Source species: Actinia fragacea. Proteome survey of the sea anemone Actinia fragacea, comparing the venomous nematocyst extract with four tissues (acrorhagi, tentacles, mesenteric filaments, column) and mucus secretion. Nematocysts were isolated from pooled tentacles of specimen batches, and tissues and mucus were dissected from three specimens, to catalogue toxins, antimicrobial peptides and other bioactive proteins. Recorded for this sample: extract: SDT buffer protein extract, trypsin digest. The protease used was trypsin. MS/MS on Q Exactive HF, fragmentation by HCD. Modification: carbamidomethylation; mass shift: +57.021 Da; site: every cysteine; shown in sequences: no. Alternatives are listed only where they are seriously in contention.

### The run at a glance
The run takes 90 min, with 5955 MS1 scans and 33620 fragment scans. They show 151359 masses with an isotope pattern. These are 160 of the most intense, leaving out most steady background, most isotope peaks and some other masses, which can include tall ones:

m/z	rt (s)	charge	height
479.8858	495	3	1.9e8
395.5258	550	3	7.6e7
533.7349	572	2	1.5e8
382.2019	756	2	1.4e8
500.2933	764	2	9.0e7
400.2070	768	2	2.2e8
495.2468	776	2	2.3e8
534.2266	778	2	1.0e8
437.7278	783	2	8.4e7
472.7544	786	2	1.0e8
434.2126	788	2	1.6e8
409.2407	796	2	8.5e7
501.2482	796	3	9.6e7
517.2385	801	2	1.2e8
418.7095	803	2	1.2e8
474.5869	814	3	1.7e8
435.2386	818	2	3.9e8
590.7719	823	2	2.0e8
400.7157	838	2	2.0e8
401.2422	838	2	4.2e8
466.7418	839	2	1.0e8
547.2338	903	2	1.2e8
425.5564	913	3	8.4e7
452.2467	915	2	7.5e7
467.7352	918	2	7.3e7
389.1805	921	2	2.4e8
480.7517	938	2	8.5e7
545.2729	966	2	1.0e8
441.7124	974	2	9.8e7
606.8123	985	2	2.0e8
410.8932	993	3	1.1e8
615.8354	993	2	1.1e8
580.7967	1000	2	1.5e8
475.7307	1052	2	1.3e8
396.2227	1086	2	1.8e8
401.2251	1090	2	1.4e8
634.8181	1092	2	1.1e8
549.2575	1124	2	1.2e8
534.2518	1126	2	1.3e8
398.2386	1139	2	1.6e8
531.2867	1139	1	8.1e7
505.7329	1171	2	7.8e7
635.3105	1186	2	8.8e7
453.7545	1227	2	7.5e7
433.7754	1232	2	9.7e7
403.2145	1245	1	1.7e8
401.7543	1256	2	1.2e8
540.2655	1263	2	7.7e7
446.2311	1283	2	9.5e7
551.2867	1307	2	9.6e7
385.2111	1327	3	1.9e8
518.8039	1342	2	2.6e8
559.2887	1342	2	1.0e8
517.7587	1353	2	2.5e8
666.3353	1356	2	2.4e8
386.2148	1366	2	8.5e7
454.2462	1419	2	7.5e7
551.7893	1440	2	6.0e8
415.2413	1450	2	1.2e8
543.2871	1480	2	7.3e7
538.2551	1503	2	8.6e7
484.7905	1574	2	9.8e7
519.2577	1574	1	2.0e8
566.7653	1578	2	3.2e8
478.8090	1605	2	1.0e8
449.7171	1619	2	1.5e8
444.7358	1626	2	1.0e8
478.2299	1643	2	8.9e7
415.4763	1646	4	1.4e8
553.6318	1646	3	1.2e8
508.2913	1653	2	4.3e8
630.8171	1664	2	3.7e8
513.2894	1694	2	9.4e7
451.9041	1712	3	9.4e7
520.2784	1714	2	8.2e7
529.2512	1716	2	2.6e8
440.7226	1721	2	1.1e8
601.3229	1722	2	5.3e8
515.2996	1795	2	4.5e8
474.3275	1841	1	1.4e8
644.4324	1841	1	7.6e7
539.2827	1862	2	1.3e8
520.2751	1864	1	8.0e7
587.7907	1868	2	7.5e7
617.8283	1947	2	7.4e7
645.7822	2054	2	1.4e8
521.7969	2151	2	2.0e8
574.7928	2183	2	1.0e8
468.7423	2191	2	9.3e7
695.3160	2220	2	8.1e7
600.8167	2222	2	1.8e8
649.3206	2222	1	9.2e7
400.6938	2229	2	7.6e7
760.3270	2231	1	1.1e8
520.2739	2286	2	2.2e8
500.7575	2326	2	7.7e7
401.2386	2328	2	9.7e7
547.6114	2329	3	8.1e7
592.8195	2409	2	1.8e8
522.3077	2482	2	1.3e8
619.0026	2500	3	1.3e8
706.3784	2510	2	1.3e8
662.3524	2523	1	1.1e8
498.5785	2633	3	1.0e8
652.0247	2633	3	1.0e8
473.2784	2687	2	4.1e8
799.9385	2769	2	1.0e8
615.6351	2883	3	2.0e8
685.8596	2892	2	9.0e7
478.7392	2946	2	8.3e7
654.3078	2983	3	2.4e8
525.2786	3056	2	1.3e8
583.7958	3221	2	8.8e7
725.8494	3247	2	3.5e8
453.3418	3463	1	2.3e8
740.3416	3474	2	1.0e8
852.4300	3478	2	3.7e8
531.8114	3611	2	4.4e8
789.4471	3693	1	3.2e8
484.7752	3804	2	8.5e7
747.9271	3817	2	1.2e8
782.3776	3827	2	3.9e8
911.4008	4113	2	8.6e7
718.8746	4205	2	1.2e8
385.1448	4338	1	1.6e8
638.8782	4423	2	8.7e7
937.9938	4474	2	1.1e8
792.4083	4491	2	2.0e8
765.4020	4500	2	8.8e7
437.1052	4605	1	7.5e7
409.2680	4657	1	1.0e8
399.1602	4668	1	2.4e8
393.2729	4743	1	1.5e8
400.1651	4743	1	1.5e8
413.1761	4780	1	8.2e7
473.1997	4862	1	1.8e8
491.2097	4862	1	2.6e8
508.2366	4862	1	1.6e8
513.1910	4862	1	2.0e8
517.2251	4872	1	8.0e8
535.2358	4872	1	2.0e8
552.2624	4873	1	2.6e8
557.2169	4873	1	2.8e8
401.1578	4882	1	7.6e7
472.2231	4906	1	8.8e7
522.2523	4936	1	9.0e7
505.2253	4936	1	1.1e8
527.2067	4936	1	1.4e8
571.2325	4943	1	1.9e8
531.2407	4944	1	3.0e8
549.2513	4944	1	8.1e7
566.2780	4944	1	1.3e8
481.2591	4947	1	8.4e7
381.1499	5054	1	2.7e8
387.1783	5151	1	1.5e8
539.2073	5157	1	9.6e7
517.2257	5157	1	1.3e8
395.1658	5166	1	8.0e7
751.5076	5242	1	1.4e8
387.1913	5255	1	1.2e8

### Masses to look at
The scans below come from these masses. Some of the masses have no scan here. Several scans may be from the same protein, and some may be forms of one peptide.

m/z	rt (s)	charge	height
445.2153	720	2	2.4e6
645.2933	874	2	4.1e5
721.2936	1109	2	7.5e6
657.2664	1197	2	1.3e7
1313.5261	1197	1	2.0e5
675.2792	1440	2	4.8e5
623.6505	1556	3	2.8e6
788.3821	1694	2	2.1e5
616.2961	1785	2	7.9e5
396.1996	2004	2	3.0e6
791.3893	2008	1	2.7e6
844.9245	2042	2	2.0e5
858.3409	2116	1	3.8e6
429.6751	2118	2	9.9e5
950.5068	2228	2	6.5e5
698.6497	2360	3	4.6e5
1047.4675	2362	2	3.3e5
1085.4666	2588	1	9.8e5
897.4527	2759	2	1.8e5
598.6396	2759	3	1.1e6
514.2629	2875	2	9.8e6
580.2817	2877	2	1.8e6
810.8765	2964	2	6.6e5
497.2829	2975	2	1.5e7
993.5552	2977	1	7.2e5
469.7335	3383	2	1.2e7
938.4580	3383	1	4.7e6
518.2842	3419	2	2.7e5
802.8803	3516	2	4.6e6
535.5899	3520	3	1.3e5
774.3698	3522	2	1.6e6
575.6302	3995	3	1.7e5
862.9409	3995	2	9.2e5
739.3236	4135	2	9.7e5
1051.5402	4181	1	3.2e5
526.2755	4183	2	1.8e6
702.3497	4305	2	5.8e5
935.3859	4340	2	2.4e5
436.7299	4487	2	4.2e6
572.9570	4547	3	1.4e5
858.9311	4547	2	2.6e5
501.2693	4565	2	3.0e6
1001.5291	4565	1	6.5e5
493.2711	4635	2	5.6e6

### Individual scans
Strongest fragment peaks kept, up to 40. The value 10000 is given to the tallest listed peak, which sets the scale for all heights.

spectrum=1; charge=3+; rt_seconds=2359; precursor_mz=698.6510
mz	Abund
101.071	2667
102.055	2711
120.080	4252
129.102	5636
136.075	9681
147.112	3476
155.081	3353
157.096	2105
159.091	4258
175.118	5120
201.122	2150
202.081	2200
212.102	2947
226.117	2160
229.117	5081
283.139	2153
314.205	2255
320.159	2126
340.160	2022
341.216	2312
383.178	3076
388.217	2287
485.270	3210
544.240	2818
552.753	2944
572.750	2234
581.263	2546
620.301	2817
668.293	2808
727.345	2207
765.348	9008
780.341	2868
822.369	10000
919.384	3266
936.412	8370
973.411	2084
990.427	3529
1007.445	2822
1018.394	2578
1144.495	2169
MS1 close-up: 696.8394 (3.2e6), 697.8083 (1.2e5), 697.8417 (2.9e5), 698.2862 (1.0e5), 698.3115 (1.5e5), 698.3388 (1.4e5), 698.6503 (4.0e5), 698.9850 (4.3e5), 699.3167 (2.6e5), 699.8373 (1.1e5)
Peptide call: VGYWGQNGAGPANGPSNYER
Confidence in the match: 0.99
Source protein: chitinase (LOC116307000, A0A6P8J0J2, Actinia tenebrosa)
Fragment annotation:
101.07,Q immonium
102.06,E immonium
129.10,a2
136.08,Y immonium
155.08,int(GP)
157.10,b2
159.09,W immonium
175.12,y1
202.08,int(SN)
226.12,int(AGP)
283.14,int(PAN)
320.16,b3
340.16,int(GPAN)
383.18,y6^2
544.24,y10-17^2
552.75,y10^2
572.75,y11-17^2
581.26,y4
668.29,y5
765.35,y6
822.37,y7
919.38,y8-17
936.41,y8
973.41,b10-17
990.43,b10
1007.45,y9
1144.50,y11-17

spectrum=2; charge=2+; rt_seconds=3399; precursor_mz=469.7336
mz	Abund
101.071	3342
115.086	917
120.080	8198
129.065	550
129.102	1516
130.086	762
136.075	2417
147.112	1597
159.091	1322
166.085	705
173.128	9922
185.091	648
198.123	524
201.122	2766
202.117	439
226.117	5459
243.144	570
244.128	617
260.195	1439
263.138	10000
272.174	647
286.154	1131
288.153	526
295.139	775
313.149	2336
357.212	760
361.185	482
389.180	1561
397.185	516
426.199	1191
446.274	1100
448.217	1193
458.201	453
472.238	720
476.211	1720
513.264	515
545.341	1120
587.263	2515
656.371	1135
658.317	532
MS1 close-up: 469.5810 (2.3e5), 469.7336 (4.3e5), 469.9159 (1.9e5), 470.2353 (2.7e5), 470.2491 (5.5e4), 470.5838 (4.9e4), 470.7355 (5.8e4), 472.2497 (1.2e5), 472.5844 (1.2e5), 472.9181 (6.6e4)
Peptide call: SISPQYPF
Confidence in the match: 0.98
Source protein: chitinase (LOC116307000, A0A6P8J0J2, Actinia tenebrosa)
Fragment annotation:
101.07,Q immonium
120.08,F immonium
136.08,Y immonium
166.09,y1
173.13,a2
185.09,int(SP)
198.12,int(PQ-28)
201.12,b2
226.12,int(PQ)
263.14,y2
288.15,b3
295.14,int(SPQ-18)
313.15,int(SPQ)
389.18,int(PQY)
426.20,y3
476.21,int(SPQY)
513.26,b5
658.32,b6-18

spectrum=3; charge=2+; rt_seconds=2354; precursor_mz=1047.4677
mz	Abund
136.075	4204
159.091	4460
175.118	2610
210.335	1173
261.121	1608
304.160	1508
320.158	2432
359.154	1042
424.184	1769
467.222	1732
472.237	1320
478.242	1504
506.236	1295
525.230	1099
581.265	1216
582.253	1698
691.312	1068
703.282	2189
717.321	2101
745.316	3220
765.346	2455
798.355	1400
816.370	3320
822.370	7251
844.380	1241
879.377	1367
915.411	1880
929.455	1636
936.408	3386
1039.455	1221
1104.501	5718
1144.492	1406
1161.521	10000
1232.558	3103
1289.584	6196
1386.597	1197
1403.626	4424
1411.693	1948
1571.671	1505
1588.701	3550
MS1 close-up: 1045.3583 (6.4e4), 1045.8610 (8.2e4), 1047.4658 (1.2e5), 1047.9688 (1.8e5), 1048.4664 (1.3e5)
The same neutral mass as scan 1, in a different charge state and at about the same time. Shared peaks include that scan's b3, y1, y4, y6, y7 and y8.
Peptide call: VGYWGQNGAGPANGPSNYER
Confidence in the match: 0.99
Source protein: chitinase (LOC116307000, A0A6P8J0J2, Actinia tenebrosa)
Fragment annotation:
136.08,Y immonium
159.09,W immonium
175.12,y1
304.16,y2
320.16,b3
467.22,y3
478.24,a4
506.24,b4
581.27,y4
691.31,b6
765.35,y6
822.37,y7
879.38,y17-17^2
915.41,b9-18
936.41,y8
1104.50,y10
1144.49,y11-17
1161.52,y11
1232.56,y12
1289.58,y13
1386.60,y14-17
1403.63,y14
1571.67,y16-17
1588.70,y16

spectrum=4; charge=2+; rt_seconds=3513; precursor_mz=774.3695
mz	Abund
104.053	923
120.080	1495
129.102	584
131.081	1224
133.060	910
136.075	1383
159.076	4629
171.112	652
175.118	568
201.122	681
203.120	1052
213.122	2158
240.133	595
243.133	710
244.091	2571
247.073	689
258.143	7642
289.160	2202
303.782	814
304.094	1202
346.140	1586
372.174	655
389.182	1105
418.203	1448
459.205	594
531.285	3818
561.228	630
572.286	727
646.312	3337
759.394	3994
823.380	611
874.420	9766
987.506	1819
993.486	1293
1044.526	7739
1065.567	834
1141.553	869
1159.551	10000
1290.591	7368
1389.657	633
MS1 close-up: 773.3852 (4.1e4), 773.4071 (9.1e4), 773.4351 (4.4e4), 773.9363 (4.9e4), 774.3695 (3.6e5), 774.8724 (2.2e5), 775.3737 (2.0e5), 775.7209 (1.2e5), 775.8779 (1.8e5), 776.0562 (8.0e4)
Peptide call: SAVMDGIDLDIEGGR
Confidence in the match: 0.99
Source protein: chitinase (LOC116307000, A0A6P8J0J2, Actinia tenebrosa)
Fragment annotation:
104.05,M immonium
131.08,a2
159.08,b2
171.11,int(AV)
175.12,y1
240.13,b3-18
243.13,int(IE)
244.09,int(EGG)
247.07,int(MD)
258.14,b3
289.16,y3
304.09,int(MDG)
346.14,int(VMD)
389.18,b4
418.20,y4
531.29,y5
561.23,b6
646.31,y6
759.39,y7
874.42,y8
987.51,y9
1044.53,y10
1159.55,y11
1290.59,y12
1389.66,y13

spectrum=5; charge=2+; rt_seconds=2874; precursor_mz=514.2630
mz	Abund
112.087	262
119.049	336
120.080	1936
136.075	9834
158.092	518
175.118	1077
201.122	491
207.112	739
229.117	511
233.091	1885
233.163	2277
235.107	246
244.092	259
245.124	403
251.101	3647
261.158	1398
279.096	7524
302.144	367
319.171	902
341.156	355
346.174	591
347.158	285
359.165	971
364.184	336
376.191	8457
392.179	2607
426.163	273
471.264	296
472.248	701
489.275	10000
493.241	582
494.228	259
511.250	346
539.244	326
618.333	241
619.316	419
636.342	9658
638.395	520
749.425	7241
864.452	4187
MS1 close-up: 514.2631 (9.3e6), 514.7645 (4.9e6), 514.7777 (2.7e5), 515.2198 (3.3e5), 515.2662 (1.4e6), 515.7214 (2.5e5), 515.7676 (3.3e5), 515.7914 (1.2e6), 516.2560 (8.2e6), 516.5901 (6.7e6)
Peptide call: YDLFLGGSR
Confidence in the match: 0.99
Source protein: chitinase (LOC116307000, A0A6P8J0J2, Actinia tenebrosa)
Fragment annotation:
112.09,R-17 immonium
120.08,F immonium
136.08,Y immonium
158.09,y1-17
175.12,y1
201.12,int(DL-28)
229.12,int(DL)
233.16,int(LF-28)
245.12,y2-17
251.10,a2
261.16,int(LF)
279.10,b2
302.14,y3-17
319.17,y3
359.17,y4-17
364.18,a3
376.19,y4
392.18,b3
471.26,y5-18
472.25,y5-17
489.28,y5
511.25,a4
539.24,b4
618.33,y6-18
619.32,y6-17
636.34,y6
749.43,y7
864.45,y8

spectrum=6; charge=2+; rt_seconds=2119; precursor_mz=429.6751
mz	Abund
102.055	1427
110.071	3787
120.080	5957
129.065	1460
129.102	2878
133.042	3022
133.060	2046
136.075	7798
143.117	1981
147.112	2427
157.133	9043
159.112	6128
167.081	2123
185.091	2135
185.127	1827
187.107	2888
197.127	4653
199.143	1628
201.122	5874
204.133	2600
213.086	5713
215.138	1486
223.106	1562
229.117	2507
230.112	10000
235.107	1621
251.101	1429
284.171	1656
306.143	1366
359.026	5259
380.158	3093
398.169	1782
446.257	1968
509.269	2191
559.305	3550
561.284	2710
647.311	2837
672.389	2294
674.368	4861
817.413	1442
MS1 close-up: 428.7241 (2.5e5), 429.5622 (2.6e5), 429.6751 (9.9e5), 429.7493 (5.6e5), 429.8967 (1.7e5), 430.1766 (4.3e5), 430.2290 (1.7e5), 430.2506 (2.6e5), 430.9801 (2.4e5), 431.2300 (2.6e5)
Peptide call: YSFACPN
Confidence in the match: 0.90
Source protein: chitinase (LOC116307000, A0A6P8J0J2, Actinia tenebrosa)
Fragment annotation:
120.08,F immonium
133.04,C(cam) immonium
133.06,y1
136.08,Y immonium
213.09,y2-17
223.11,a2
230.11,y2
251.10,b2
306.14,int(SFA)
380.16,b3-18
398.17,b3

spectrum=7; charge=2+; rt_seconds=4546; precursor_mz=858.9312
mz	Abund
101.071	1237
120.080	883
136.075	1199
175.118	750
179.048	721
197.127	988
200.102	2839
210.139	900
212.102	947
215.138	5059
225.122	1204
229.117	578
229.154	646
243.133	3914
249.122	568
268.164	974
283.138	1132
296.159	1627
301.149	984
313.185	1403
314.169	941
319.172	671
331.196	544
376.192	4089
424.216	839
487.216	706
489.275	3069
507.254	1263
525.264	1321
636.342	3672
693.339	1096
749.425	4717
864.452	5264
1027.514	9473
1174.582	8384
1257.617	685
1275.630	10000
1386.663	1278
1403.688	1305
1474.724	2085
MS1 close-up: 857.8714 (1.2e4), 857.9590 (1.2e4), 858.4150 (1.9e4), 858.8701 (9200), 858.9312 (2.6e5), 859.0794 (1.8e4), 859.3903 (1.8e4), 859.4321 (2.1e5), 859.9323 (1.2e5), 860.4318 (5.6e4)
Relative to scan 5, this peptide measures about 689.34 Da heavier. Shared peaks include that scan's y1, y3, y4, y5, y6, y7 and y8.
Peptide call: ELAQTFYDLFLGGSR
Confidence in the match: 0.99
Source protein: chitinase (LOC116307000, A0A6P8J0J2, Actinia tenebrosa)
Fragment annotation:
101.07,Q immonium
120.08,F immonium
136.08,Y immonium
175.12,y1
200.10,int(AQ)
215.14,a2
225.12,b2-18
229.12,int(DL)
243.13,b2
249.12,int(TF)
283.14,int(AQT-18)
296.16,b3-18
301.15,int(AQT)
313.19,int(LAQ)
314.17,b3
319.17,y3
376.19,y4
424.22,b4-18
489.28,y5
525.26,b5-18
636.34,y6
693.34,y12-18^2
749.43,y7
864.45,y8
1027.51,y9
1174.58,y10
1257.62,y11-18
1275.63,y11
1386.66,y12-17
1403.69,y12
1474.72,y13

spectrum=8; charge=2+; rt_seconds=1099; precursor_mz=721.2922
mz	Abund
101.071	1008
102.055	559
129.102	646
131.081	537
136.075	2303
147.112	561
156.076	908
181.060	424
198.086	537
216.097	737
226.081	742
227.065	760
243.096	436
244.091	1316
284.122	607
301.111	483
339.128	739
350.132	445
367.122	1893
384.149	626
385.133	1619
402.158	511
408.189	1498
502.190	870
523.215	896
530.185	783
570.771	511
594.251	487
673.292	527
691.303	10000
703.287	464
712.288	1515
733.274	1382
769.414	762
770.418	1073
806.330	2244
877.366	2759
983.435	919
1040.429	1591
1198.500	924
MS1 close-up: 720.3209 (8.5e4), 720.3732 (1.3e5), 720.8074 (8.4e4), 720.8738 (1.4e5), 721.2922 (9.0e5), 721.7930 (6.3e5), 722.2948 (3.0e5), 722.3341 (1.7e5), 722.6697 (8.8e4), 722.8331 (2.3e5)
Peptide call: QDGTYADPADCTK
Confidence in the match: 0.90
Source protein: chitinase (LOC116307000, A0A6P8J0J2, Actinia tenebrosa)
Fragment annotation:
101.07,a1
129.10,y1-18
136.08,Y immonium
147.11,y1
216.10,a2
226.08,b2-18
227.07,b2-17
244.09,b2
284.12,int(ADP)
301.11,b3
350.13,int(YAD)
384.15,b4-18
385.13,b4-17
402.16,b4
408.19,y3
523.22,y4
594.25,y5
673.29,y6-18
691.30,y6
712.29,parent-18^2
733.27,b7-18
806.33,y7
877.37,y8
1040.43,y9
1198.50,y11

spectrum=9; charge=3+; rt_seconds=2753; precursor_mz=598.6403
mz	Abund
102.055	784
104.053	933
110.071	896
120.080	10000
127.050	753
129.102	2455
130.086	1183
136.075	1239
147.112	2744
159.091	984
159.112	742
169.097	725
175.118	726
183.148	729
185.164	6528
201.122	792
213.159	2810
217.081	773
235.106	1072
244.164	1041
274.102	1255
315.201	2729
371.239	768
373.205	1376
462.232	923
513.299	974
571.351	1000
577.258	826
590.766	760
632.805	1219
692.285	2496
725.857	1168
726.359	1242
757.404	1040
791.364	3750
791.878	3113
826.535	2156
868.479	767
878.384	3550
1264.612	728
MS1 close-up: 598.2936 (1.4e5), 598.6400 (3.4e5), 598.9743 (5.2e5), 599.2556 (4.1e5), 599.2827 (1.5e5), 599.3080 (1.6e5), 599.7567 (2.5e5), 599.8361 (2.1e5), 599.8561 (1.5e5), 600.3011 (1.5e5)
Peptide call: VIMSVGGATGDGTLPTPAK plus a sodium ion in place of a proton (+21.982 Da), site not determined
Confidence in the match: 0.40
Also possible: another sequence or form (confidence 0.60)
Source protein: chitinase (LOC116307000, A0A6P8J0J2, Actinia tenebrosa), if the peptide is right
Fragment annotation:
104.05,M immonium
129.10,y1-18
130.09,y1-17
147.11,y1
185.16,a2
201.12,y2-17
213.16,b2
315.20,y3
513.30,y5
632.81,y14^2
725.86,y16^2
726.36,y16^2 13C
1264.61,y14

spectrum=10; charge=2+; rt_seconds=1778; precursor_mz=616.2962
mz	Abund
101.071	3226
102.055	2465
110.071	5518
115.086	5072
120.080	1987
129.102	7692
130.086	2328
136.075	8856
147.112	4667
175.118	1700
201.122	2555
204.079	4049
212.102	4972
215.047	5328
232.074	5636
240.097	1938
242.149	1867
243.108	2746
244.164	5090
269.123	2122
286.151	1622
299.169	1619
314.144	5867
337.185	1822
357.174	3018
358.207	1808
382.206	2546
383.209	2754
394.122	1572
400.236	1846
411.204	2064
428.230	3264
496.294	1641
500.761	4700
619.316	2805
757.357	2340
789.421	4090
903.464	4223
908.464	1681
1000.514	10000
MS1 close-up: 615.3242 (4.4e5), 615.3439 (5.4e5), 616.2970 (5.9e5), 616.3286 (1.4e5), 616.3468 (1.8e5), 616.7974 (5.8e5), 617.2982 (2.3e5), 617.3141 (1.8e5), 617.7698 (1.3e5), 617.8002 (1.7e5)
Peptide call: ACPNGLNFNPK
Confidence in the match: 0.99
Source protein: chitinase (LOC116307000, A0A6P8J0J2, Actinia tenebrosa)
Fragment annotation:
120.08,F immonium
129.10,y1-18
130.09,y1-17
147.11,y1
204.08,a2
232.07,b2
244.16,y2
269.12,int(PNG)
358.21,y3
382.21,int(PNGL)
500.76,y9^2
619.32,y5
789.42,y7
903.46,y8
1000.51,y9

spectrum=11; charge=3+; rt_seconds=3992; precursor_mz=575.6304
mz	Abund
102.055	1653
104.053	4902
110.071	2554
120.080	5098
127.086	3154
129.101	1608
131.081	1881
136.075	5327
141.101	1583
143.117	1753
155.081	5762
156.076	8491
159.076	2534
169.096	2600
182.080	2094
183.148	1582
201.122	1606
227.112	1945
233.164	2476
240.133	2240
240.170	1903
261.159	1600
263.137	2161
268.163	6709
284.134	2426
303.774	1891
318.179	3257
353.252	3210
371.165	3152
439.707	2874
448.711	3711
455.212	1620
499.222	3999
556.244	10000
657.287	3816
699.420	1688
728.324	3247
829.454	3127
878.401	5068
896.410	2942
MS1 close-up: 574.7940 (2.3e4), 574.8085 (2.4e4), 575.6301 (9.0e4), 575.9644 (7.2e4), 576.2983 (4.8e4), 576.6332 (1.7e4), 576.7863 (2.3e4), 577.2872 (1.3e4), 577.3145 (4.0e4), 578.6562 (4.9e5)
Peptide call: GPLIFIGMPAATGGASGAH
Confidence in the match: 0.99
Source protein: chitinase (LOC116307000, A0A6P8J0J2, Actinia tenebrosa)
Fragment annotation:
104.05,M immonium
110.07,H immonium
120.08,F immonium
127.09,a2
131.08,int(TG-28)
141.10,int(PA-28)
155.08,b2
156.08,y1
159.08,int(TG)
169.10,int(PA)
227.11,y2
233.16,int(IF-28)
240.13,int(PAA)
240.17,a3
261.16,int(IF)
268.16,b3
284.13,y3
318.18,int(FIG)
371.17,y4
439.71,y11-18^2
448.71,y11^2
499.22,y6
556.24,y7
657.29,y8
728.32,y9
829.45,b8
878.40,y11-18
896.41,y11

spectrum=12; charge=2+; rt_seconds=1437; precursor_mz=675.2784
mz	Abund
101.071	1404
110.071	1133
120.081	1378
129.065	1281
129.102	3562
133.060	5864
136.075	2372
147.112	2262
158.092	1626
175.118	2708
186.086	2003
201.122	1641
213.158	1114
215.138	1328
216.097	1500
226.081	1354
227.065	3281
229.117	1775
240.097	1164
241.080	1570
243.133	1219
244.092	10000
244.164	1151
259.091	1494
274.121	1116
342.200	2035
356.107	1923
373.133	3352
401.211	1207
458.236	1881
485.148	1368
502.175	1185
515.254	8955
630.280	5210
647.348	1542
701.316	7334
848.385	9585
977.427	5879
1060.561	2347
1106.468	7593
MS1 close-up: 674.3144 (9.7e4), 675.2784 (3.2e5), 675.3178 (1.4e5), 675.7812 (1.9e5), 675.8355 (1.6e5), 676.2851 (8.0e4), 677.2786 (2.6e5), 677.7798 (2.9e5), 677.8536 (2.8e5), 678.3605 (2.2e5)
Peptide call: DQEEFADGGPER
Confidence in the match: 0.99
Source protein: RNA helicase (LOC116293930, A0A6P8HNP3, Actinia tenebrosa)
Fragment annotation:
101.07,Q immonium
120.08,F immonium
158.09,y1-17
175.12,y1
216.10,a2
226.08,b2-18
227.07,b2-17
241.08,int(EE-18)
244.09,b2
259.09,int(EE)
356.11,b3-17
373.13,b3
401.21,y3
458.24,y4
485.15,b4-17
502.18,b4
515.25,y5
630.28,y6
701.32,y7
848.39,y8
977.43,y9
1106.47,y10

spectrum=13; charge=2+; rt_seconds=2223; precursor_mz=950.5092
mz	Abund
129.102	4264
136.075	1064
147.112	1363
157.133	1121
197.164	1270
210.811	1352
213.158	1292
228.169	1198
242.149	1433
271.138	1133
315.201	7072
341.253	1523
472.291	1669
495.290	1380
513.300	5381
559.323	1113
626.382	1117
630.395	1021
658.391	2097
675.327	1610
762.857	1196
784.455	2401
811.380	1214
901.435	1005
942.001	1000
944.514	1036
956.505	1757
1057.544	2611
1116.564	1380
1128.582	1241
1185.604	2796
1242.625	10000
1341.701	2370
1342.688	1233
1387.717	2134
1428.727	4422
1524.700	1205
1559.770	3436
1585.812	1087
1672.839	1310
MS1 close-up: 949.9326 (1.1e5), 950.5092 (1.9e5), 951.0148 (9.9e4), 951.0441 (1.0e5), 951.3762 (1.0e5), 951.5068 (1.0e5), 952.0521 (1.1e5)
Peptide call: KVIMSVGGATGDGTLPTPAK
Confidence in the match: 0.99
Source protein: chitinase (LOC116307000, A0A6P8J0J2, Actinia tenebrosa)
Fragment annotation:
129.10,y1-18
147.11,y1
213.16,int(VI)
228.17,b2
315.20,y3
341.25,b3
472.29,b4
495.29,y5-18
513.30,y5
559.32,b5
626.38,y6
630.40,a6
658.39,b6
784.46,y8
942.00,parent-17^2
944.51,b10
956.51,y10
1057.54,y11
1116.56,b12
1128.58,y12
1185.60,y13
1242.63,y14
1341.70,y15
1387.72,b15
1428.73,y16
1559.77,y17
1585.81,b17
1672.84,y18

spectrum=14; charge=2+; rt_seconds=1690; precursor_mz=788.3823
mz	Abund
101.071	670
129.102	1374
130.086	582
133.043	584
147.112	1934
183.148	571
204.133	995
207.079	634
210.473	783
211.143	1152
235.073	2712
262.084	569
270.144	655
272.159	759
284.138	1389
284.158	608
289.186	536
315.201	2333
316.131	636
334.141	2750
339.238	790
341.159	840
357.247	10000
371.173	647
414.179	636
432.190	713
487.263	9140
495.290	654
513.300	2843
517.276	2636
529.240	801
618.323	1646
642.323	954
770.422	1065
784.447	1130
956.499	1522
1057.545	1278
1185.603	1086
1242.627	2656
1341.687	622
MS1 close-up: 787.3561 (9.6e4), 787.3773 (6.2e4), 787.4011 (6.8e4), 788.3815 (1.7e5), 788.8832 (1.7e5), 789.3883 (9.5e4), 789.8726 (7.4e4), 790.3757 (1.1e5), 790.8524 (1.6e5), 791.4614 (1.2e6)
Relative to scan 13, the neutral mass is about 324.25 Da lighter. Recurring here: that scan's y3, y5, y8, y10, y11, y13, y14 and y15. Moved by the same mass: that scan's b5 to 235.07 (b2 here), b6 to 334.14 (b3 here).
Peptide call: M[+15.9949]SVGGATGDGTLPTPAK
Confidence in the match: 0.99
Source protein: chitinase (LOC116307000, A0A6P8J0J2, Actinia tenebrosa)
Fragment annotation:
129.10,y1-18
130.09,y1-17
147.11,y1
207.08,a2
235.07,b2
270.14,b3-64
272.16,int(GTL)
315.20,y3
316.13,b3-18
334.14,b3
495.29,y5-18
513.30,y5
784.45,y8
956.50,y10
1057.55,y11
1185.60,y13
1242.63,y14
1341.69,y15

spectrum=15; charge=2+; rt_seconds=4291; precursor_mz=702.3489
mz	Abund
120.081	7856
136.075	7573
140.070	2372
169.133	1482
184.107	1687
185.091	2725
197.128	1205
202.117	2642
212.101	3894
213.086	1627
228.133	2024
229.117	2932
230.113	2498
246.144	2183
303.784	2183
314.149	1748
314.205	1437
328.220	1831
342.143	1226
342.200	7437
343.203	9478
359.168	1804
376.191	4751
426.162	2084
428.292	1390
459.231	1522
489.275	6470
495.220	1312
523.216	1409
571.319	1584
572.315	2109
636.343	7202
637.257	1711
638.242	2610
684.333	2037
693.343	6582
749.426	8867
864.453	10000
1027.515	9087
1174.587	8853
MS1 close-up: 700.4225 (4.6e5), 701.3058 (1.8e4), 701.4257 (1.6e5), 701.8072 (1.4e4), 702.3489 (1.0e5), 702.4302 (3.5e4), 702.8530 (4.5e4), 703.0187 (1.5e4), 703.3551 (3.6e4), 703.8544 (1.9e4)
Relative to scan 7, the neutral mass is about 313.16 Da lighter. Shared peaks include scan 7's y4, y5, y6, y7, y8, y9 and y10.
Peptide call: QTFYDLFLGGSR
Confidence in the match: 0.99
Source protein: chitinase (LOC116307000, A0A6P8J0J2, Actinia tenebrosa)
Fragment annotation:
120.08,F immonium
136.08,Y immonium
202.12,a2
212.10,b2-18
213.09,b2-17
228.13,int(LGG)
229.12,int(DL)
230.11,b2
359.17,b3-18
376.19,y4
426.16,int(FYD)
489.28,y5
523.22,b4-17
636.34,y6
637.26,b5-18
638.24,b5-17
693.34,parent-18^2
749.43,y7
864.45,y8
1027.52,y9
1174.59,y10

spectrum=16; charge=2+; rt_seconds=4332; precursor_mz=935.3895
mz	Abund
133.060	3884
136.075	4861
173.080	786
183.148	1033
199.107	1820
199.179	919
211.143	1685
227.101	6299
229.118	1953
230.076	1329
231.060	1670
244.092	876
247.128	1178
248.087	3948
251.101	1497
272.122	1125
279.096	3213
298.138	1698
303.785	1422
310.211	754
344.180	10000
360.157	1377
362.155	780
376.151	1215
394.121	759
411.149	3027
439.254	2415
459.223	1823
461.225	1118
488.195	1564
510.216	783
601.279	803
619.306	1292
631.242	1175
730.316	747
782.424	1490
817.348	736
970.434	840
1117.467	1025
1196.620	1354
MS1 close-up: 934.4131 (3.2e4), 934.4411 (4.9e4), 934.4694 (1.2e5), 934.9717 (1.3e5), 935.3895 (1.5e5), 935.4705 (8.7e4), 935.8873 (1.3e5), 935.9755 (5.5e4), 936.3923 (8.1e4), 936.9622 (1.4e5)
Peptide call: DTVGDIESNWNEVYDN
Confidence in the match: 0.99
Source protein: RNA helicase (LOC116293930, A0A6P8HNP3, Actinia tenebrosa)
Fragment annotation:
133.06,y1
136.08,Y immonium
230.08,y2-18
231.06,y2-17
248.09,y2
272.12,int(VGD)
298.14,b3-18
394.12,y3-17
411.15,y3
488.20,b5
510.22,y4
601.28,b6
730.32,b7
817.35,b8
1117.47,b10

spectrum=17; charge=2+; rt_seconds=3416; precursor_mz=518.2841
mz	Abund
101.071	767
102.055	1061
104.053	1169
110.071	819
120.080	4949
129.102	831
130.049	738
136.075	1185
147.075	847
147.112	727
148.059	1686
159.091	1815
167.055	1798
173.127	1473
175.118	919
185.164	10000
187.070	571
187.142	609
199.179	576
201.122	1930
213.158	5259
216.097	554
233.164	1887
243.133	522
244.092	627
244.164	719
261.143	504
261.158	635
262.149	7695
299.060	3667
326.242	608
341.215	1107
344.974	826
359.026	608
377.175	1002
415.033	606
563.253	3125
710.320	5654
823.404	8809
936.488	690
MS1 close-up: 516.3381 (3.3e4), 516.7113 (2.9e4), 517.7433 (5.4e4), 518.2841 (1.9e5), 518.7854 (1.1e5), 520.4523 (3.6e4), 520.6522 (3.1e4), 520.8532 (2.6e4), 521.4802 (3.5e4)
Peptide call: VIIFWDSR
Confidence in the match: 0.99
Source protein: chitinase (LOC116307000, A0A6P8J0J2, Actinia tenebrosa)
Fragment annotation:
120.08,F immonium
159.09,W immonium
175.12,y1
185.16,a2
213.16,b2
233.16,int(IF-28)
261.16,int(IF)
262.15,y2
326.24,b3
377.18,y3
563.25,y4
710.32,y5
823.40,y6
936.49,y7

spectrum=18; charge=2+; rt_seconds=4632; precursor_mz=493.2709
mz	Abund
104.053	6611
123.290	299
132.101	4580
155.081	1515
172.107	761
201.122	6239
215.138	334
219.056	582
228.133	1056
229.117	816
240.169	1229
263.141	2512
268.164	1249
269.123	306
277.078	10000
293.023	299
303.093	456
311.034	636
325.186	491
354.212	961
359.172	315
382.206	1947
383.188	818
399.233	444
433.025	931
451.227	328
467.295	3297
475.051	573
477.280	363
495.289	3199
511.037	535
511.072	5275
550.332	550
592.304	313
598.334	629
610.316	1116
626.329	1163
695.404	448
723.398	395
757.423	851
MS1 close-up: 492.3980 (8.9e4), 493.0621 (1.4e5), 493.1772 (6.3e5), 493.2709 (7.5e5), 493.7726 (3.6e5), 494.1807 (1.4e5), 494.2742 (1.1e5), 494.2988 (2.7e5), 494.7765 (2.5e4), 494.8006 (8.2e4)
Peptide call: DLPGIGGIML
Confidence in the match: 0.99
Source protein: chitinase (LOC116307000, A0A6P8J0J2, Actinia tenebrosa)
Fragment annotation:
104.05,M immonium
132.10,y1
201.12,a2
228.13,int(GIG)
229.12,b2
263.14,y2
268.16,int(LPG)
325.19,int(PGIG)
359.17,int(GGIM)
382.21,int(PGIGG)
383.19,b4
495.29,int(PGIGGI)
592.30,b7-18
610.32,b7
695.40,a8
723.40,b8
757.42,y8

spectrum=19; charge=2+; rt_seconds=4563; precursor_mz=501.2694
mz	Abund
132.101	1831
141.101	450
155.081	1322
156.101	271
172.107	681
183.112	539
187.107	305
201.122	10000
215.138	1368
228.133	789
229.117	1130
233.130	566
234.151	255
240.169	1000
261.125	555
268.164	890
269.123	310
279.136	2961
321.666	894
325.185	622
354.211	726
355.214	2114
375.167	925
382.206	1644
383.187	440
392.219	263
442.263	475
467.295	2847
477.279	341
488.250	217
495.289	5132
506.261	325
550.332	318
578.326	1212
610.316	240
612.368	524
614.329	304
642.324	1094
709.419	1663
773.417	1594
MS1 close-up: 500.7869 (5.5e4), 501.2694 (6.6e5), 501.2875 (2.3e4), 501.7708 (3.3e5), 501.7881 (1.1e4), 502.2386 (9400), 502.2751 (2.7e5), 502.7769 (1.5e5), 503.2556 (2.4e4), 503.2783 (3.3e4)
Against scan 18, the neutral mass is about 16.00 Da heavier. The peaks in common include that scan's b2, b4, b7 and y1. Shifted by that mass: that scan's y2 to 279.14, y8 to 773.42.
Peptide call: DLPGIGGIM[+15.9949]L
Confidence in the match: 0.99
Source protein: chitinase (LOC116307000, A0A6P8J0J2, Actinia tenebrosa)
Fragment annotation:
132.10,y1
201.12,a2
215.14,y2-64
228.13,int(GIG)
229.12,b2
261.13,y2-18
268.16,int(LPG)
279.14,y2
325.19,int(PGIG)
375.17,int(GGIM[+15.9949])
382.21,int(PGIGG)
383.19,b4
392.22,y3
442.26,y5-64
495.29,int(PGIGGI)
506.26,y5
610.32,b7
612.37,y7-64
709.42,y8-64
773.42,y8

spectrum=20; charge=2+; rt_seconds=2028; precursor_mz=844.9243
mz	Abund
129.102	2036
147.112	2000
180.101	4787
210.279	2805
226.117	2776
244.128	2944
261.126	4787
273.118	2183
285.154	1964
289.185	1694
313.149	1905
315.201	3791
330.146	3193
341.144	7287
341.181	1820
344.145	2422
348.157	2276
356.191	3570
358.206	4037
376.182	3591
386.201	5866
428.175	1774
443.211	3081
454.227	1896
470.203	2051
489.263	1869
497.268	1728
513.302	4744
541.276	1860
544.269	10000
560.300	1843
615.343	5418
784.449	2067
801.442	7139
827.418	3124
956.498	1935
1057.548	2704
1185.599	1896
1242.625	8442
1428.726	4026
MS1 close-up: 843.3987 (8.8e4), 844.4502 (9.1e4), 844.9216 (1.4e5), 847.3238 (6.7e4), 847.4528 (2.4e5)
Compared with scan 14, the neutral mass is about 113.08 Da heavier. Shared peaks include scan 14's y1, y3, y5, y8, y10, y11, y13 and y14. Moved by the same mass: that scan's b2 to 348.16 (b3 here).
Peptide call: IM[+15.9949]SVGGATGDGTLPTPAK
Confidence in the match: 0.99
Source protein: chitinase (LOC116307000, A0A6P8J0J2, Actinia tenebrosa)
Fragment annotation:
129.10,y1-18
147.11,y1
226.12,int(SVG-18)
244.13,int(SVG)
261.13,b2
285.15,int(VGGA)
315.20,y3
330.15,b3-18
348.16,b3
497.27,b6-64
513.30,y5
784.45,y8
956.50,y10
1057.55,y11
1185.60,y13
1242.63,y14
1428.73,y16

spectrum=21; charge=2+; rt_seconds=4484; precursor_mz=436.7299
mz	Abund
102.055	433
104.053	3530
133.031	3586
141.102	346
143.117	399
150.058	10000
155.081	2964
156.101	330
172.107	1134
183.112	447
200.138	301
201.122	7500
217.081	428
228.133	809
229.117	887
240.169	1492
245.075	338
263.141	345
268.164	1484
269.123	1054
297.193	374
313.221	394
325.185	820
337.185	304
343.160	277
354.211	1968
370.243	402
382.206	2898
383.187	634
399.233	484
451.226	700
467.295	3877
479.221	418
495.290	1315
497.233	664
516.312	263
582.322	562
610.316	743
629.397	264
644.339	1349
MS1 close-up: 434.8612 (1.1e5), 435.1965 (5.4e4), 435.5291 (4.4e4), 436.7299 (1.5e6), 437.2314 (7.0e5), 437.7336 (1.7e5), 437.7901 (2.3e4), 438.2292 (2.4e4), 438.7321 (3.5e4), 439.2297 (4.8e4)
Compared with scan 18, this peptide measures about 113.08 Da lighter. Recurring here: that scan's b2, b4 and b7. Shifted by that mass: that scan's y2 to 150.06 (y1 here), y8 to 644.34 (y7 here).
Peptide call: DLPGIGGIM
Confidence in the match: 0.95
Source protein: chitinase (LOC116307000, A0A6P8J0J2, Actinia tenebrosa)
Fragment annotation:
104.05,M immonium
150.06,y1
155.08,int(PG)
201.12,a2
228.13,int(GIG)
229.12,b2
263.14,y2
268.16,int(LPG)
325.19,int(PGIG)
382.21,int(PGIGG)
383.19,b4
495.29,int(PGIGGI)
582.32,a7
610.32,b7
644.34,y7

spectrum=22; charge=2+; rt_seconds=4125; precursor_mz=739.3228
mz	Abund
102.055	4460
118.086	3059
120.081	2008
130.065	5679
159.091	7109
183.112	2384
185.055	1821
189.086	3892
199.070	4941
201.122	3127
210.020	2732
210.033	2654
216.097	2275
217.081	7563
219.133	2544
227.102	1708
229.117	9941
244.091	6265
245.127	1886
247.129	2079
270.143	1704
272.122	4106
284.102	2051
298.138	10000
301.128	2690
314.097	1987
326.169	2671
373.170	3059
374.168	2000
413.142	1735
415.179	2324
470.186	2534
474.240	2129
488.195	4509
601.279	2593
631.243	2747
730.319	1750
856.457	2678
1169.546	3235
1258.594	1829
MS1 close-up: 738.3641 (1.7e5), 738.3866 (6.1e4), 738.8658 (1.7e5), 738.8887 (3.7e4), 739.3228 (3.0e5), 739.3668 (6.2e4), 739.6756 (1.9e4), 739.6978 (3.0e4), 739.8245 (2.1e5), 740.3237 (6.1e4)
Against scan 16, the neutral mass is about 392.13 Da lighter. Shared peaks include that scan's b5, b6 and b7. Shifted by that mass: scan 16's y4 to 118.09 (y1 here).
Peptide call: DTVGDIESNWNEV
Confidence in the match: 0.99
Source protein: RNA helicase (LOC116293930, A0A6P8HNP3, Actinia tenebrosa)
Fragment annotation:
102.06,E immonium
118.09,y1
159.09,W immonium
183.11,int(TV-18)
189.09,a2
199.07,b2-18
201.12,int(TV)
216.10,int(NE-28)
217.08,b2
229.12,y2-18
244.09,int(NE)
247.13,y2
272.12,int(VGD)
298.14,b3-18
301.13,int(NW)
373.17,b4
415.18,int(GDIE)
470.19,b5-18
488.20,b5
601.28,b6
730.32,b7

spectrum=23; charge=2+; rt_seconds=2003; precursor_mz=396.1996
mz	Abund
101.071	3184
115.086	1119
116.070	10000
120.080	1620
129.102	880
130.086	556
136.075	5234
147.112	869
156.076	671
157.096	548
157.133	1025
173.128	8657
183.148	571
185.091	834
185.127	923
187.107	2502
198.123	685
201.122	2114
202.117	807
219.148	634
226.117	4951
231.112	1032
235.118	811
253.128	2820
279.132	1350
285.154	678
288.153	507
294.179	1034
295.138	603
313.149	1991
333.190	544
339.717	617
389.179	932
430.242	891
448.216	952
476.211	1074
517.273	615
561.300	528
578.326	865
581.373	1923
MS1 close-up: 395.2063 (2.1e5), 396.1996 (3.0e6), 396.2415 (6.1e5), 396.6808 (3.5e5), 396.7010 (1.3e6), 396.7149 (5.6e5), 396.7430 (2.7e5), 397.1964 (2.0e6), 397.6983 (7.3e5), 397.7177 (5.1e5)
Relative to scan 2, this peptide measures about 147.07 Da lighter. Recurring here: scan 2's b2 and b3. Moved by the same mass: scan 2's y2 to 116.07 (y1 here), y3 to 279.13 (y2 here).
Peptide call: SISPQYP
Confidence in the match: 0.90
Source protein: chitinase (LOC116307000, A0A6P8J0J2, Actinia tenebrosa)
Fragment annotation:
101.07,Q immonium
116.07,y1
136.08,Y immonium
157.10,int(SP-28)
173.13,a2
185.09,int(SP)
198.12,int(PQ-28)
201.12,b2
226.12,int(PQ)
279.13,y2
288.15,b3
295.14,int(SPQ-18)
313.15,int(SPQ)
389.18,y3-18
476.21,int(SPQY)

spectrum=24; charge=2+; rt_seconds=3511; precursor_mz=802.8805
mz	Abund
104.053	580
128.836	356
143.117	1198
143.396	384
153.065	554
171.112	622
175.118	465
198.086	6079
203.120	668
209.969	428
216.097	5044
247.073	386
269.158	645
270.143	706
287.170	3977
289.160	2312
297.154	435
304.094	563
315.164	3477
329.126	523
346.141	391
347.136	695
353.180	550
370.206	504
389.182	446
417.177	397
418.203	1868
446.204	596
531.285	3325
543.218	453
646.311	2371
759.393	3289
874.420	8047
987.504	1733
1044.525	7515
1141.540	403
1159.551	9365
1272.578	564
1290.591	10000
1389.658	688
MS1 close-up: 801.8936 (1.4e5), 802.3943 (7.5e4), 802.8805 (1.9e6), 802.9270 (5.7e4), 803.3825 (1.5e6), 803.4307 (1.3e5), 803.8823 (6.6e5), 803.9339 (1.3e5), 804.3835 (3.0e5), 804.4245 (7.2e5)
Against scan 4, this peptide measures about 57.02 Da heavier. Recurring here: scan 4's y6, y7, y8, y9, y10, y11, y12 and y13. Moved by the same mass: that scan's b2 to 216.10 (b3 here), b3 to 315.16 (b4 here), b4 to 446.20 (b5 here).
Peptide call: GSAVMDGIDLDIEGGR
Confidence in the match: 0.99
Source protein: chitinase (LOC116307000, A0A6P8J0J2, Actinia tenebrosa)
Fragment annotation:
104.05,M immonium
143.12,int(AV-28)
171.11,int(AV)
175.12,y1
198.09,b3-18
216.10,b3
247.07,int(MD)
287.17,a4
289.16,y3
297.15,b4-18
304.09,int(MDG)
315.16,b4
346.14,int(VMD)
389.18,int(SAVM)
417.18,int(AVMD)
418.20,y4
446.20,b5
531.29,y5
543.22,b6-18
646.31,y6
759.39,y7
874.42,y8
987.50,y9
1044.53,y10
1141.54,y11-18
1159.55,y11
1272.58,y12-18
1290.59,y12
1389.66,y13

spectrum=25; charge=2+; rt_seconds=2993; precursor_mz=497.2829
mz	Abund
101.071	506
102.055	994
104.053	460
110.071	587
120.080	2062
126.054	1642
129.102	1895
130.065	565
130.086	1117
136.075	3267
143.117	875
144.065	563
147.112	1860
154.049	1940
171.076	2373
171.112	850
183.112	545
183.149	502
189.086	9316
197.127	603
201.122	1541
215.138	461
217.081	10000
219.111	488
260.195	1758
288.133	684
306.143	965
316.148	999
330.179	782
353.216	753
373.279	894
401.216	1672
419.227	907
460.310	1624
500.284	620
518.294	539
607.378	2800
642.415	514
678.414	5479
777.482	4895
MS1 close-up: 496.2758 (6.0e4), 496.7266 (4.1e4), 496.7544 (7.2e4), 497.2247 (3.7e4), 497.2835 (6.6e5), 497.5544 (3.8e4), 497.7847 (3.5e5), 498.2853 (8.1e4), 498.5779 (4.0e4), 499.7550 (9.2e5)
Peptide call: SEVAFSLLK
Confidence in the match: 0.99
Source protein: chitinase (LOC116307000, A0A6P8J0J2, Actinia tenebrosa)
Fragment annotation:
102.06,E immonium
120.08,F immonium
129.10,y1-18
130.09,y1-17
143.12,int(VA-28)
147.11,y1
171.11,int(VA)
183.11,int(SL-18)
189.09,a2
201.12,int(SL)
217.08,b2
219.11,int(AF)
260.20,y2
288.13,int(AFS-18)
306.14,int(AFS)
316.15,b3
373.28,y3
419.23,int(AFSL)
460.31,y4
607.38,y5
678.41,y6
777.48,y7

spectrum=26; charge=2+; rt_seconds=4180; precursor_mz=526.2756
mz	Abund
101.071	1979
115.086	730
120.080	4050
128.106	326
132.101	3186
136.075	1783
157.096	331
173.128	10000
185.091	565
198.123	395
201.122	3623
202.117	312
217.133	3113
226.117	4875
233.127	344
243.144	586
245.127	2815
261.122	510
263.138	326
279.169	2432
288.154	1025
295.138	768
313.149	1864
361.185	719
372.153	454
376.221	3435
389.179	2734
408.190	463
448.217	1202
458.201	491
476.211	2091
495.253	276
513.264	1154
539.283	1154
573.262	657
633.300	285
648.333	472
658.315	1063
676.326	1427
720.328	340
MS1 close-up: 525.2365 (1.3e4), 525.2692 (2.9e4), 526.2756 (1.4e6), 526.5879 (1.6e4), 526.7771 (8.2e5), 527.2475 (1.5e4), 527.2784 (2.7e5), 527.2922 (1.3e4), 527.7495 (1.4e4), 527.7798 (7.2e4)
Relative to scan 2, this peptide measures about 113.08 Da heavier. Shared peaks include scan 2's b2, b3 and b5. Shifted by that mass: scan 2's y1 to 279.17 (y2 here), y2 to 376.22 (y3 here), y3 to 539.28 (y4 here).
Peptide call: SISPQYPFL
Confidence in the match: 0.99
Source protein: chitinase (LOC116307000, A0A6P8J0J2, Actinia tenebrosa)
Fragment annotation:
101.07,Q immonium
120.08,F immonium
132.10,y1
136.08,Y immonium
157.10,int(SP-28)
173.13,a2
185.09,int(SP)
198.12,int(PQ-28)
201.12,b2
217.13,int(PF-28)
226.12,int(PQ)
233.13,int(YP-28)
245.13,int(PF)
261.12,int(YP)
279.17,y2
288.15,b3
295.14,int(SPQ-18)
313.15,int(SPQ)
376.22,y3
389.18,int(PQY)
408.19,int(YPF)
476.21,int(SPQY)
495.25,b5-18
513.26,b5
539.28,y4
633.30,int(PQYPF)
648.33,a6
658.32,b6-18
676.33,b6

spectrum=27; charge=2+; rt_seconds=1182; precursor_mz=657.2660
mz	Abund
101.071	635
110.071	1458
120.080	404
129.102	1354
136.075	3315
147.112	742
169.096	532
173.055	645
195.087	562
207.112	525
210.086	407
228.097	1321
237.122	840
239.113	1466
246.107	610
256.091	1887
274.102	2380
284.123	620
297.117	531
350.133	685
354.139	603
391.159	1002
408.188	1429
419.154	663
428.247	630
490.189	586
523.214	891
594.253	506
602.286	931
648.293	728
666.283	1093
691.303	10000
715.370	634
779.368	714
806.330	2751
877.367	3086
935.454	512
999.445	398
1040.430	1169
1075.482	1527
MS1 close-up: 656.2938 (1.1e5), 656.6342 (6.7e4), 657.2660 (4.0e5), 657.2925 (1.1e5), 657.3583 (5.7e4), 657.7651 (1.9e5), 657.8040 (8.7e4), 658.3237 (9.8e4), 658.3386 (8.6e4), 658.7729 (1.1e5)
Relative to scan 8, the neutral mass is about 128.05 Da lighter. Shared peaks include scan 8's y1, y3, y4, y5, y6, y7, y8 and y9. Moved by the same mass: scan 8's b3 to 173.06 (b2 here), b4 to 274.10 (b3 here).
Peptide call: DGTYADPADCTK
Confidence in the match: 0.99
Source protein: chitinase (LOC116307000, A0A6P8J0J2, Actinia tenebrosa)
Fragment annotation:
129.10,y1-18
136.08,Y immonium
147.11,y1
169.10,int(PA)
173.06,b2
246.11,a3
256.09,b3-18
274.10,b3
284.12,int(ADP)
350.13,int(YAD)
391.16,y3-17
408.19,y3
419.15,b4-18
490.19,b5-18
523.21,y4
594.25,y5
691.30,y6
806.33,y7
877.37,y8
1040.43,y9

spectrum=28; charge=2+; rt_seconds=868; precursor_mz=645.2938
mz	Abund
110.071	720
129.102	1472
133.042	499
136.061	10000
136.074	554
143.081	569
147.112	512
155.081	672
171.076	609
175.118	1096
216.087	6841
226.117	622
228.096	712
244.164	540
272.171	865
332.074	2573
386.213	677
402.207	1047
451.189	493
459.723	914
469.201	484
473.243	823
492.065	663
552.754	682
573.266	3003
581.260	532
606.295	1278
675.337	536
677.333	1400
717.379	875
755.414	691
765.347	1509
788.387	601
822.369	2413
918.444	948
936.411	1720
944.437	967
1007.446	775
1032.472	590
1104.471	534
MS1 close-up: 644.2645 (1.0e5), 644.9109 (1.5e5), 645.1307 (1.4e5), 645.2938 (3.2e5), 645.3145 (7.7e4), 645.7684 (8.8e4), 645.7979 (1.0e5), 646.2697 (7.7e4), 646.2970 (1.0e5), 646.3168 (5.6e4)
Relative to scan 3, this peptide measures about 804.35 Da lighter. Shared peaks include that scan's y1, y4, y6, y7 and y8.
Peptide call: GAGPANGPSNYER
Confidence in the match: 0.99
Source protein: chitinase (LOC116307000, A0A6P8J0J2, Actinia tenebrosa)
Fragment annotation:
136.07,Y immonium
175.12,y1
451.19,b6-17
552.75,y10^2
581.26,y4
765.35,y6
822.37,y7
936.41,y8
1007.45,y9

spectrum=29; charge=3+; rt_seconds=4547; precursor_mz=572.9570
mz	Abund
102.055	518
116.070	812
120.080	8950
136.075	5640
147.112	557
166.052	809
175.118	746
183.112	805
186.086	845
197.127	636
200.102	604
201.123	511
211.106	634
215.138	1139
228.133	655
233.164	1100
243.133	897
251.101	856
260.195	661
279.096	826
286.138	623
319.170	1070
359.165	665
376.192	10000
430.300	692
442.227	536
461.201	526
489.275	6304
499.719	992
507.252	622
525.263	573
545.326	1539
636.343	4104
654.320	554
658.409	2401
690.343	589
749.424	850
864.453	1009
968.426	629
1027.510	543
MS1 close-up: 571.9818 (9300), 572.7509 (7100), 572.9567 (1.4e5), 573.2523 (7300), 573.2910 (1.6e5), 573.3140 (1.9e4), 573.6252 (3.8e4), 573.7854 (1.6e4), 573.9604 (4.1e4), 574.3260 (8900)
The same neutral mass as scan 7, at another charge and at about the same time. The peaks in common include scan 7's y1, y3, y4, y5, y6, y7, y8 and y9.
Peptide call: ELAQTFYDLFLGGSR
Confidence in the match: 0.99
Source protein: chitinase (LOC116307000, A0A6P8J0J2, Actinia tenebrosa)
Fragment annotation:
102.06,a1
120.08,F immonium
136.08,Y immonium
175.12,y1
200.10,int(AQ)
215.14,a2
228.13,int(LGG)
243.13,b2
251.10,int(YD-28)
279.10,int(YD)
319.17,y3
359.17,y4-17
376.19,y4
442.23,b4
489.28,y5
525.26,b5-18
636.34,y6
690.34,b6
749.42,y7
864.45,y8
968.43,b8
1027.51,y9

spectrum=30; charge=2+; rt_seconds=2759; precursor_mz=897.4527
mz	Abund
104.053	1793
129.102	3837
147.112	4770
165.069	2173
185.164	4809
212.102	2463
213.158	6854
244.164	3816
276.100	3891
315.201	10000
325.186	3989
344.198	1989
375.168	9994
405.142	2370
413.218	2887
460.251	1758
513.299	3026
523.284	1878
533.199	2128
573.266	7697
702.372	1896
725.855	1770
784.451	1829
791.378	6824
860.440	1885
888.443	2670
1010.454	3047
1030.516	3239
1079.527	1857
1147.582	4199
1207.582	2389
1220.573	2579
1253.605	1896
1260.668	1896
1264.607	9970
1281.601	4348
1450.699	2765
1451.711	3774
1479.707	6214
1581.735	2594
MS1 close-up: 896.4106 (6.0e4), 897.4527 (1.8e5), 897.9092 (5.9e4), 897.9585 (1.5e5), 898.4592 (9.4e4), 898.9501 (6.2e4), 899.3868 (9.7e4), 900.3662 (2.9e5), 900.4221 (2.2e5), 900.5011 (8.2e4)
Relative to scan 13, this peptide measures about 106.11 Da lighter. Recurring here: that scan's y1, y3, y5 and y8. Moved by the same mass: that scan's b12 to 1010.45 (b11 here), b15 to 1281.60 (b14 here), b17 to 1479.71 (b16 here).
Peptide call: VIMSVGGATGDGTLPTPAK + a sodium ion in place of a proton (+21.982 Da) (site open)
Confidence in the match: 0.90
Source protein: chitinase (LOC116307000, A0A6P8J0J2, Actinia tenebrosa)
Fragment annotation:
104.05,M immonium
129.10,y1-18
147.11,y1
185.16,a2
213.16,b2
315.20,y3
344.20,b3
375.17,int(MSVG)
413.22,b4-18
513.30,y5
725.86,y16^2
784.45,y8
791.38,y17^2
888.44,parent-18^2
1010.45,b11
1079.53,y11
1207.58,y13
1253.61,a14
1264.61,y14
1281.60,b14
1450.70,y16
1451.71,a16
1479.71,b16
1581.74,y17

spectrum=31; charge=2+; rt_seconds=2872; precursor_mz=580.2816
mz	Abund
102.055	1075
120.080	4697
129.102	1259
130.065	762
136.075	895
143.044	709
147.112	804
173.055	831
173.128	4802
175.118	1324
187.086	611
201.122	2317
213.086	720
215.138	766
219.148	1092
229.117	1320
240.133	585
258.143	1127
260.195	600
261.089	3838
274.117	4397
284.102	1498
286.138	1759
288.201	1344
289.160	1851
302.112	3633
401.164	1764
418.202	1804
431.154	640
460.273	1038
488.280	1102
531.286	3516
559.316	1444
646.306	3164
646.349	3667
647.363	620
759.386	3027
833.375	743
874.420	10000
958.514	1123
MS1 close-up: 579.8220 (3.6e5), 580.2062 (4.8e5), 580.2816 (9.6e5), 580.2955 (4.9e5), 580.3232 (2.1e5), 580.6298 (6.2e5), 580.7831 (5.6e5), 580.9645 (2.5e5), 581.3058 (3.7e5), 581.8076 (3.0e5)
Compared with scan 4, this peptide measures about 388.18 Da lighter. The peaks in common include that scan's y1, y3, y4, y5, y6 and y8. Moved by the same mass: that scan's b6 to 173.06 (b2 here).
Peptide call: DGIDLDIEGGR
Confidence in the match: 0.99
Source protein: chitinase (LOC116307000, A0A6P8J0J2, Actinia tenebrosa)
Fragment annotation:
102.06,E immonium
173.06,b2
175.12,y1
258.14,a3
286.14,b3
289.16,y3
401.16,b4
418.20,y4
531.29,y5
646.31,y6
874.42,y8

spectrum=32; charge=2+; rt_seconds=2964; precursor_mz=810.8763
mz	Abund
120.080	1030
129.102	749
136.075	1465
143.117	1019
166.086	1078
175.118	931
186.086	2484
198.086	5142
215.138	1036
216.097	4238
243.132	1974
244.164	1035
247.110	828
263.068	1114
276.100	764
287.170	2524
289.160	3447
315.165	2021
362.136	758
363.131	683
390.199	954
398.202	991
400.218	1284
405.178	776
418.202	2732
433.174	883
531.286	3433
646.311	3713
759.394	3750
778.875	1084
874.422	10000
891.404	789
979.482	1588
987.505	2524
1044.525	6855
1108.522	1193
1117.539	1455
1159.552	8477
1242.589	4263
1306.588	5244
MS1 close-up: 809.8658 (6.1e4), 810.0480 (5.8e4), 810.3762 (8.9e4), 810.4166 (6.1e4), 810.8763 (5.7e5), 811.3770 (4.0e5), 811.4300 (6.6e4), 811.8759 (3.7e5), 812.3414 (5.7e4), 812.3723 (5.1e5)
Relative to scan 24, the neutral mass is about 15.99 Da heavier. The peaks in common include scan 24's y4, y5, y6, y7, y8, y9, y10 and y11. Shifted by that mass: scan 24's y12 to 1306.59.
Peptide call: GSAVM[+15.9949]DGIDLDIEGGR
Confidence in the match: 0.99
Source protein: chitinase (LOC116307000, A0A6P8J0J2, Actinia tenebrosa)
Fragment annotation:
175.12,y1
198.09,b3-18
215.14,int(IE-28)
216.10,b3
243.13,int(IE)
247.11,int(VM[+15.9949])
263.07,int(M[+15.9949]D)
287.17,a4
289.16,y3
315.17,b4
362.14,int(VM[+15.9949]D)
398.20,b5-64
405.18,int(SAVM[+15.9949])
418.20,y4
433.17,int(AVM[+15.9949]D)
531.29,y5
646.31,y6
759.39,y7
778.88,parent-64^2
874.42,y8
987.51,y9
1044.53,y10
1159.55,y11
1242.59,y12-64
1306.59,y12

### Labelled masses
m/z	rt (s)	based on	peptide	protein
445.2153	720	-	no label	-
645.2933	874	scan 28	GAGPANGPSNYER	chitinase (A0A6P8J0J2)
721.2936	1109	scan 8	QDGTYADPADCTK	chitinase (A0A6P8J0J2)
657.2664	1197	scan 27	DGTYADPADCTK	chitinase (A0A6P8J0J2)
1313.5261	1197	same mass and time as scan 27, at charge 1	DGTYADPADCTK	chitinase (A0A6P8J0J2)
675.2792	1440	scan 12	DQEEFADGGPER	RNA helicase (A0A6P8HNP3)
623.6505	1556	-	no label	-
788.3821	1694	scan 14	M[+15.9949]SVGGATGDGTLPTPAK	chitinase (A0A6P8J0J2)
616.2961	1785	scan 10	ACPNGLNFNPK	chitinase (A0A6P8J0J2)
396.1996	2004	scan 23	SISPQYP	chitinase (A0A6P8J0J2)
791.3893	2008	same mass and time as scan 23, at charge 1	SISPQYP	chitinase (A0A6P8J0J2)
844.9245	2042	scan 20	IM[+15.9949]SVGGATGDGTLPTPAK	chitinase (A0A6P8J0J2)
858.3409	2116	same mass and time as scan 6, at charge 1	YSFACPN	chitinase (A0A6P8J0J2)
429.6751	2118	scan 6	YSFACPN	chitinase (A0A6P8J0J2)
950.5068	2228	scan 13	KVIMSVGGATGDGTLPTPAK	chitinase (A0A6P8J0J2)
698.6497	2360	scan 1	VGYWGQNGAGPANGPSNYER	chitinase (A0A6P8J0J2)
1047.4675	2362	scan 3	VGYWGQNGAGPANGPSNYER	chitinase (A0A6P8J0J2)
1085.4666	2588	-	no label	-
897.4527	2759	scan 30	VIMSVGGATGDGTLPTPAK, carrying a sodium ion in place of a proton (+21.982 Da) at an undetermined site	chitinase (A0A6P8J0J2)
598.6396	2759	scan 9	VIMSVGGATGDGTLPTPAK plus a sodium ion in place of a proton (+21.982 Da), site not determined (only a guess)	chitinase (A0A6P8J0J2), if the peptide is right
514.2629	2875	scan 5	YDLFLGGSR	chitinase (A0A6P8J0J2)
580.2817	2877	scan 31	DGIDLDIEGGR	chitinase (A0A6P8J0J2)
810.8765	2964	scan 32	GSAVM[+15.9949]DGIDLDIEGGR	chitinase (A0A6P8J0J2)
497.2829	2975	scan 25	SEVAFSLLK	chitinase (A0A6P8J0J2)
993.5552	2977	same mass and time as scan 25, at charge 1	SEVAFSLLK	chitinase (A0A6P8J0J2)
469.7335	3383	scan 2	SISPQYPF	chitinase (A0A6P8J0J2)
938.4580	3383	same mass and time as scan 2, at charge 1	SISPQYPF	chitinase (A0A6P8J0J2)
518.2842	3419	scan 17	VIIFWDSR	chitinase (A0A6P8J0J2)
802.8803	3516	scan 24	GSAVMDGIDLDIEGGR	chitinase (A0A6P8J0J2)
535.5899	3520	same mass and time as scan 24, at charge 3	GSAVMDGIDLDIEGGR	chitinase (A0A6P8J0J2)
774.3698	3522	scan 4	SAVMDGIDLDIEGGR	chitinase (A0A6P8J0J2)
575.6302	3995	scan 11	GPLIFIGMPAATGGASGAH	chitinase (A0A6P8J0J2)
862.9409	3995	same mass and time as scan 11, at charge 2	GPLIFIGMPAATGGASGAH	chitinase (A0A6P8J0J2)
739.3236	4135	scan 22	DTVGDIESNWNEV	RNA helicase (A0A6P8HNP3)
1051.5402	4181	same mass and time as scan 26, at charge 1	SISPQYPFL	chitinase (A0A6P8J0J2)
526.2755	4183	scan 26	SISPQYPFL	chitinase (A0A6P8J0J2)
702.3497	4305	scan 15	QTFYDLFLGGSR	chitinase (A0A6P8J0J2)
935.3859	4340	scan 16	DTVGDIESNWNEVYDN	RNA helicase (A0A6P8HNP3)
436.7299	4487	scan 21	DLPGIGGIM	chitinase (A0A6P8J0J2)
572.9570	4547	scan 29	ELAQTFYDLFLGGSR	chitinase (A0A6P8J0J2)
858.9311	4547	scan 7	ELAQTFYDLFLGGSR	chitinase (A0A6P8J0J2)
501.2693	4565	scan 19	DLPGIGGIM[+15.9949]L	chitinase (A0A6P8J0J2)
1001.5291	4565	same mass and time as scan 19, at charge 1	DLPGIGGIM[+15.9949]L	chitinase (A0A6P8J0J2)
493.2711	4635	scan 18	DLPGIGGIML	chitinase (A0A6P8J0J2)

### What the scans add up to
- Scans 1, 2, 3, 4, 5, 6, 7, 8, 10, 11, 13, 14, 15, 17, 18, 19, 20, 21, 23, 24, 25, 26, 27, 28, 29, 30, 31 and 32: 24 peptides of chitinase (LOC116307000, A0A6P8J0J2, Actinia tenebrosa). These scans cover residues 30-49, 68-75, 92-100, 119-138, 141-155, 166-181, 272-290, 307-316, 333-341, 383-395 and 405-418 of its 430 residues. Scan 9 may belong here too.
- Scans 12, 16 and 22: 3 peptides of RNA helicase (LOC116293930, A0A6P8HNP3, Actinia tenebrosa). These scans cover residues 12-39 of its 412 residues.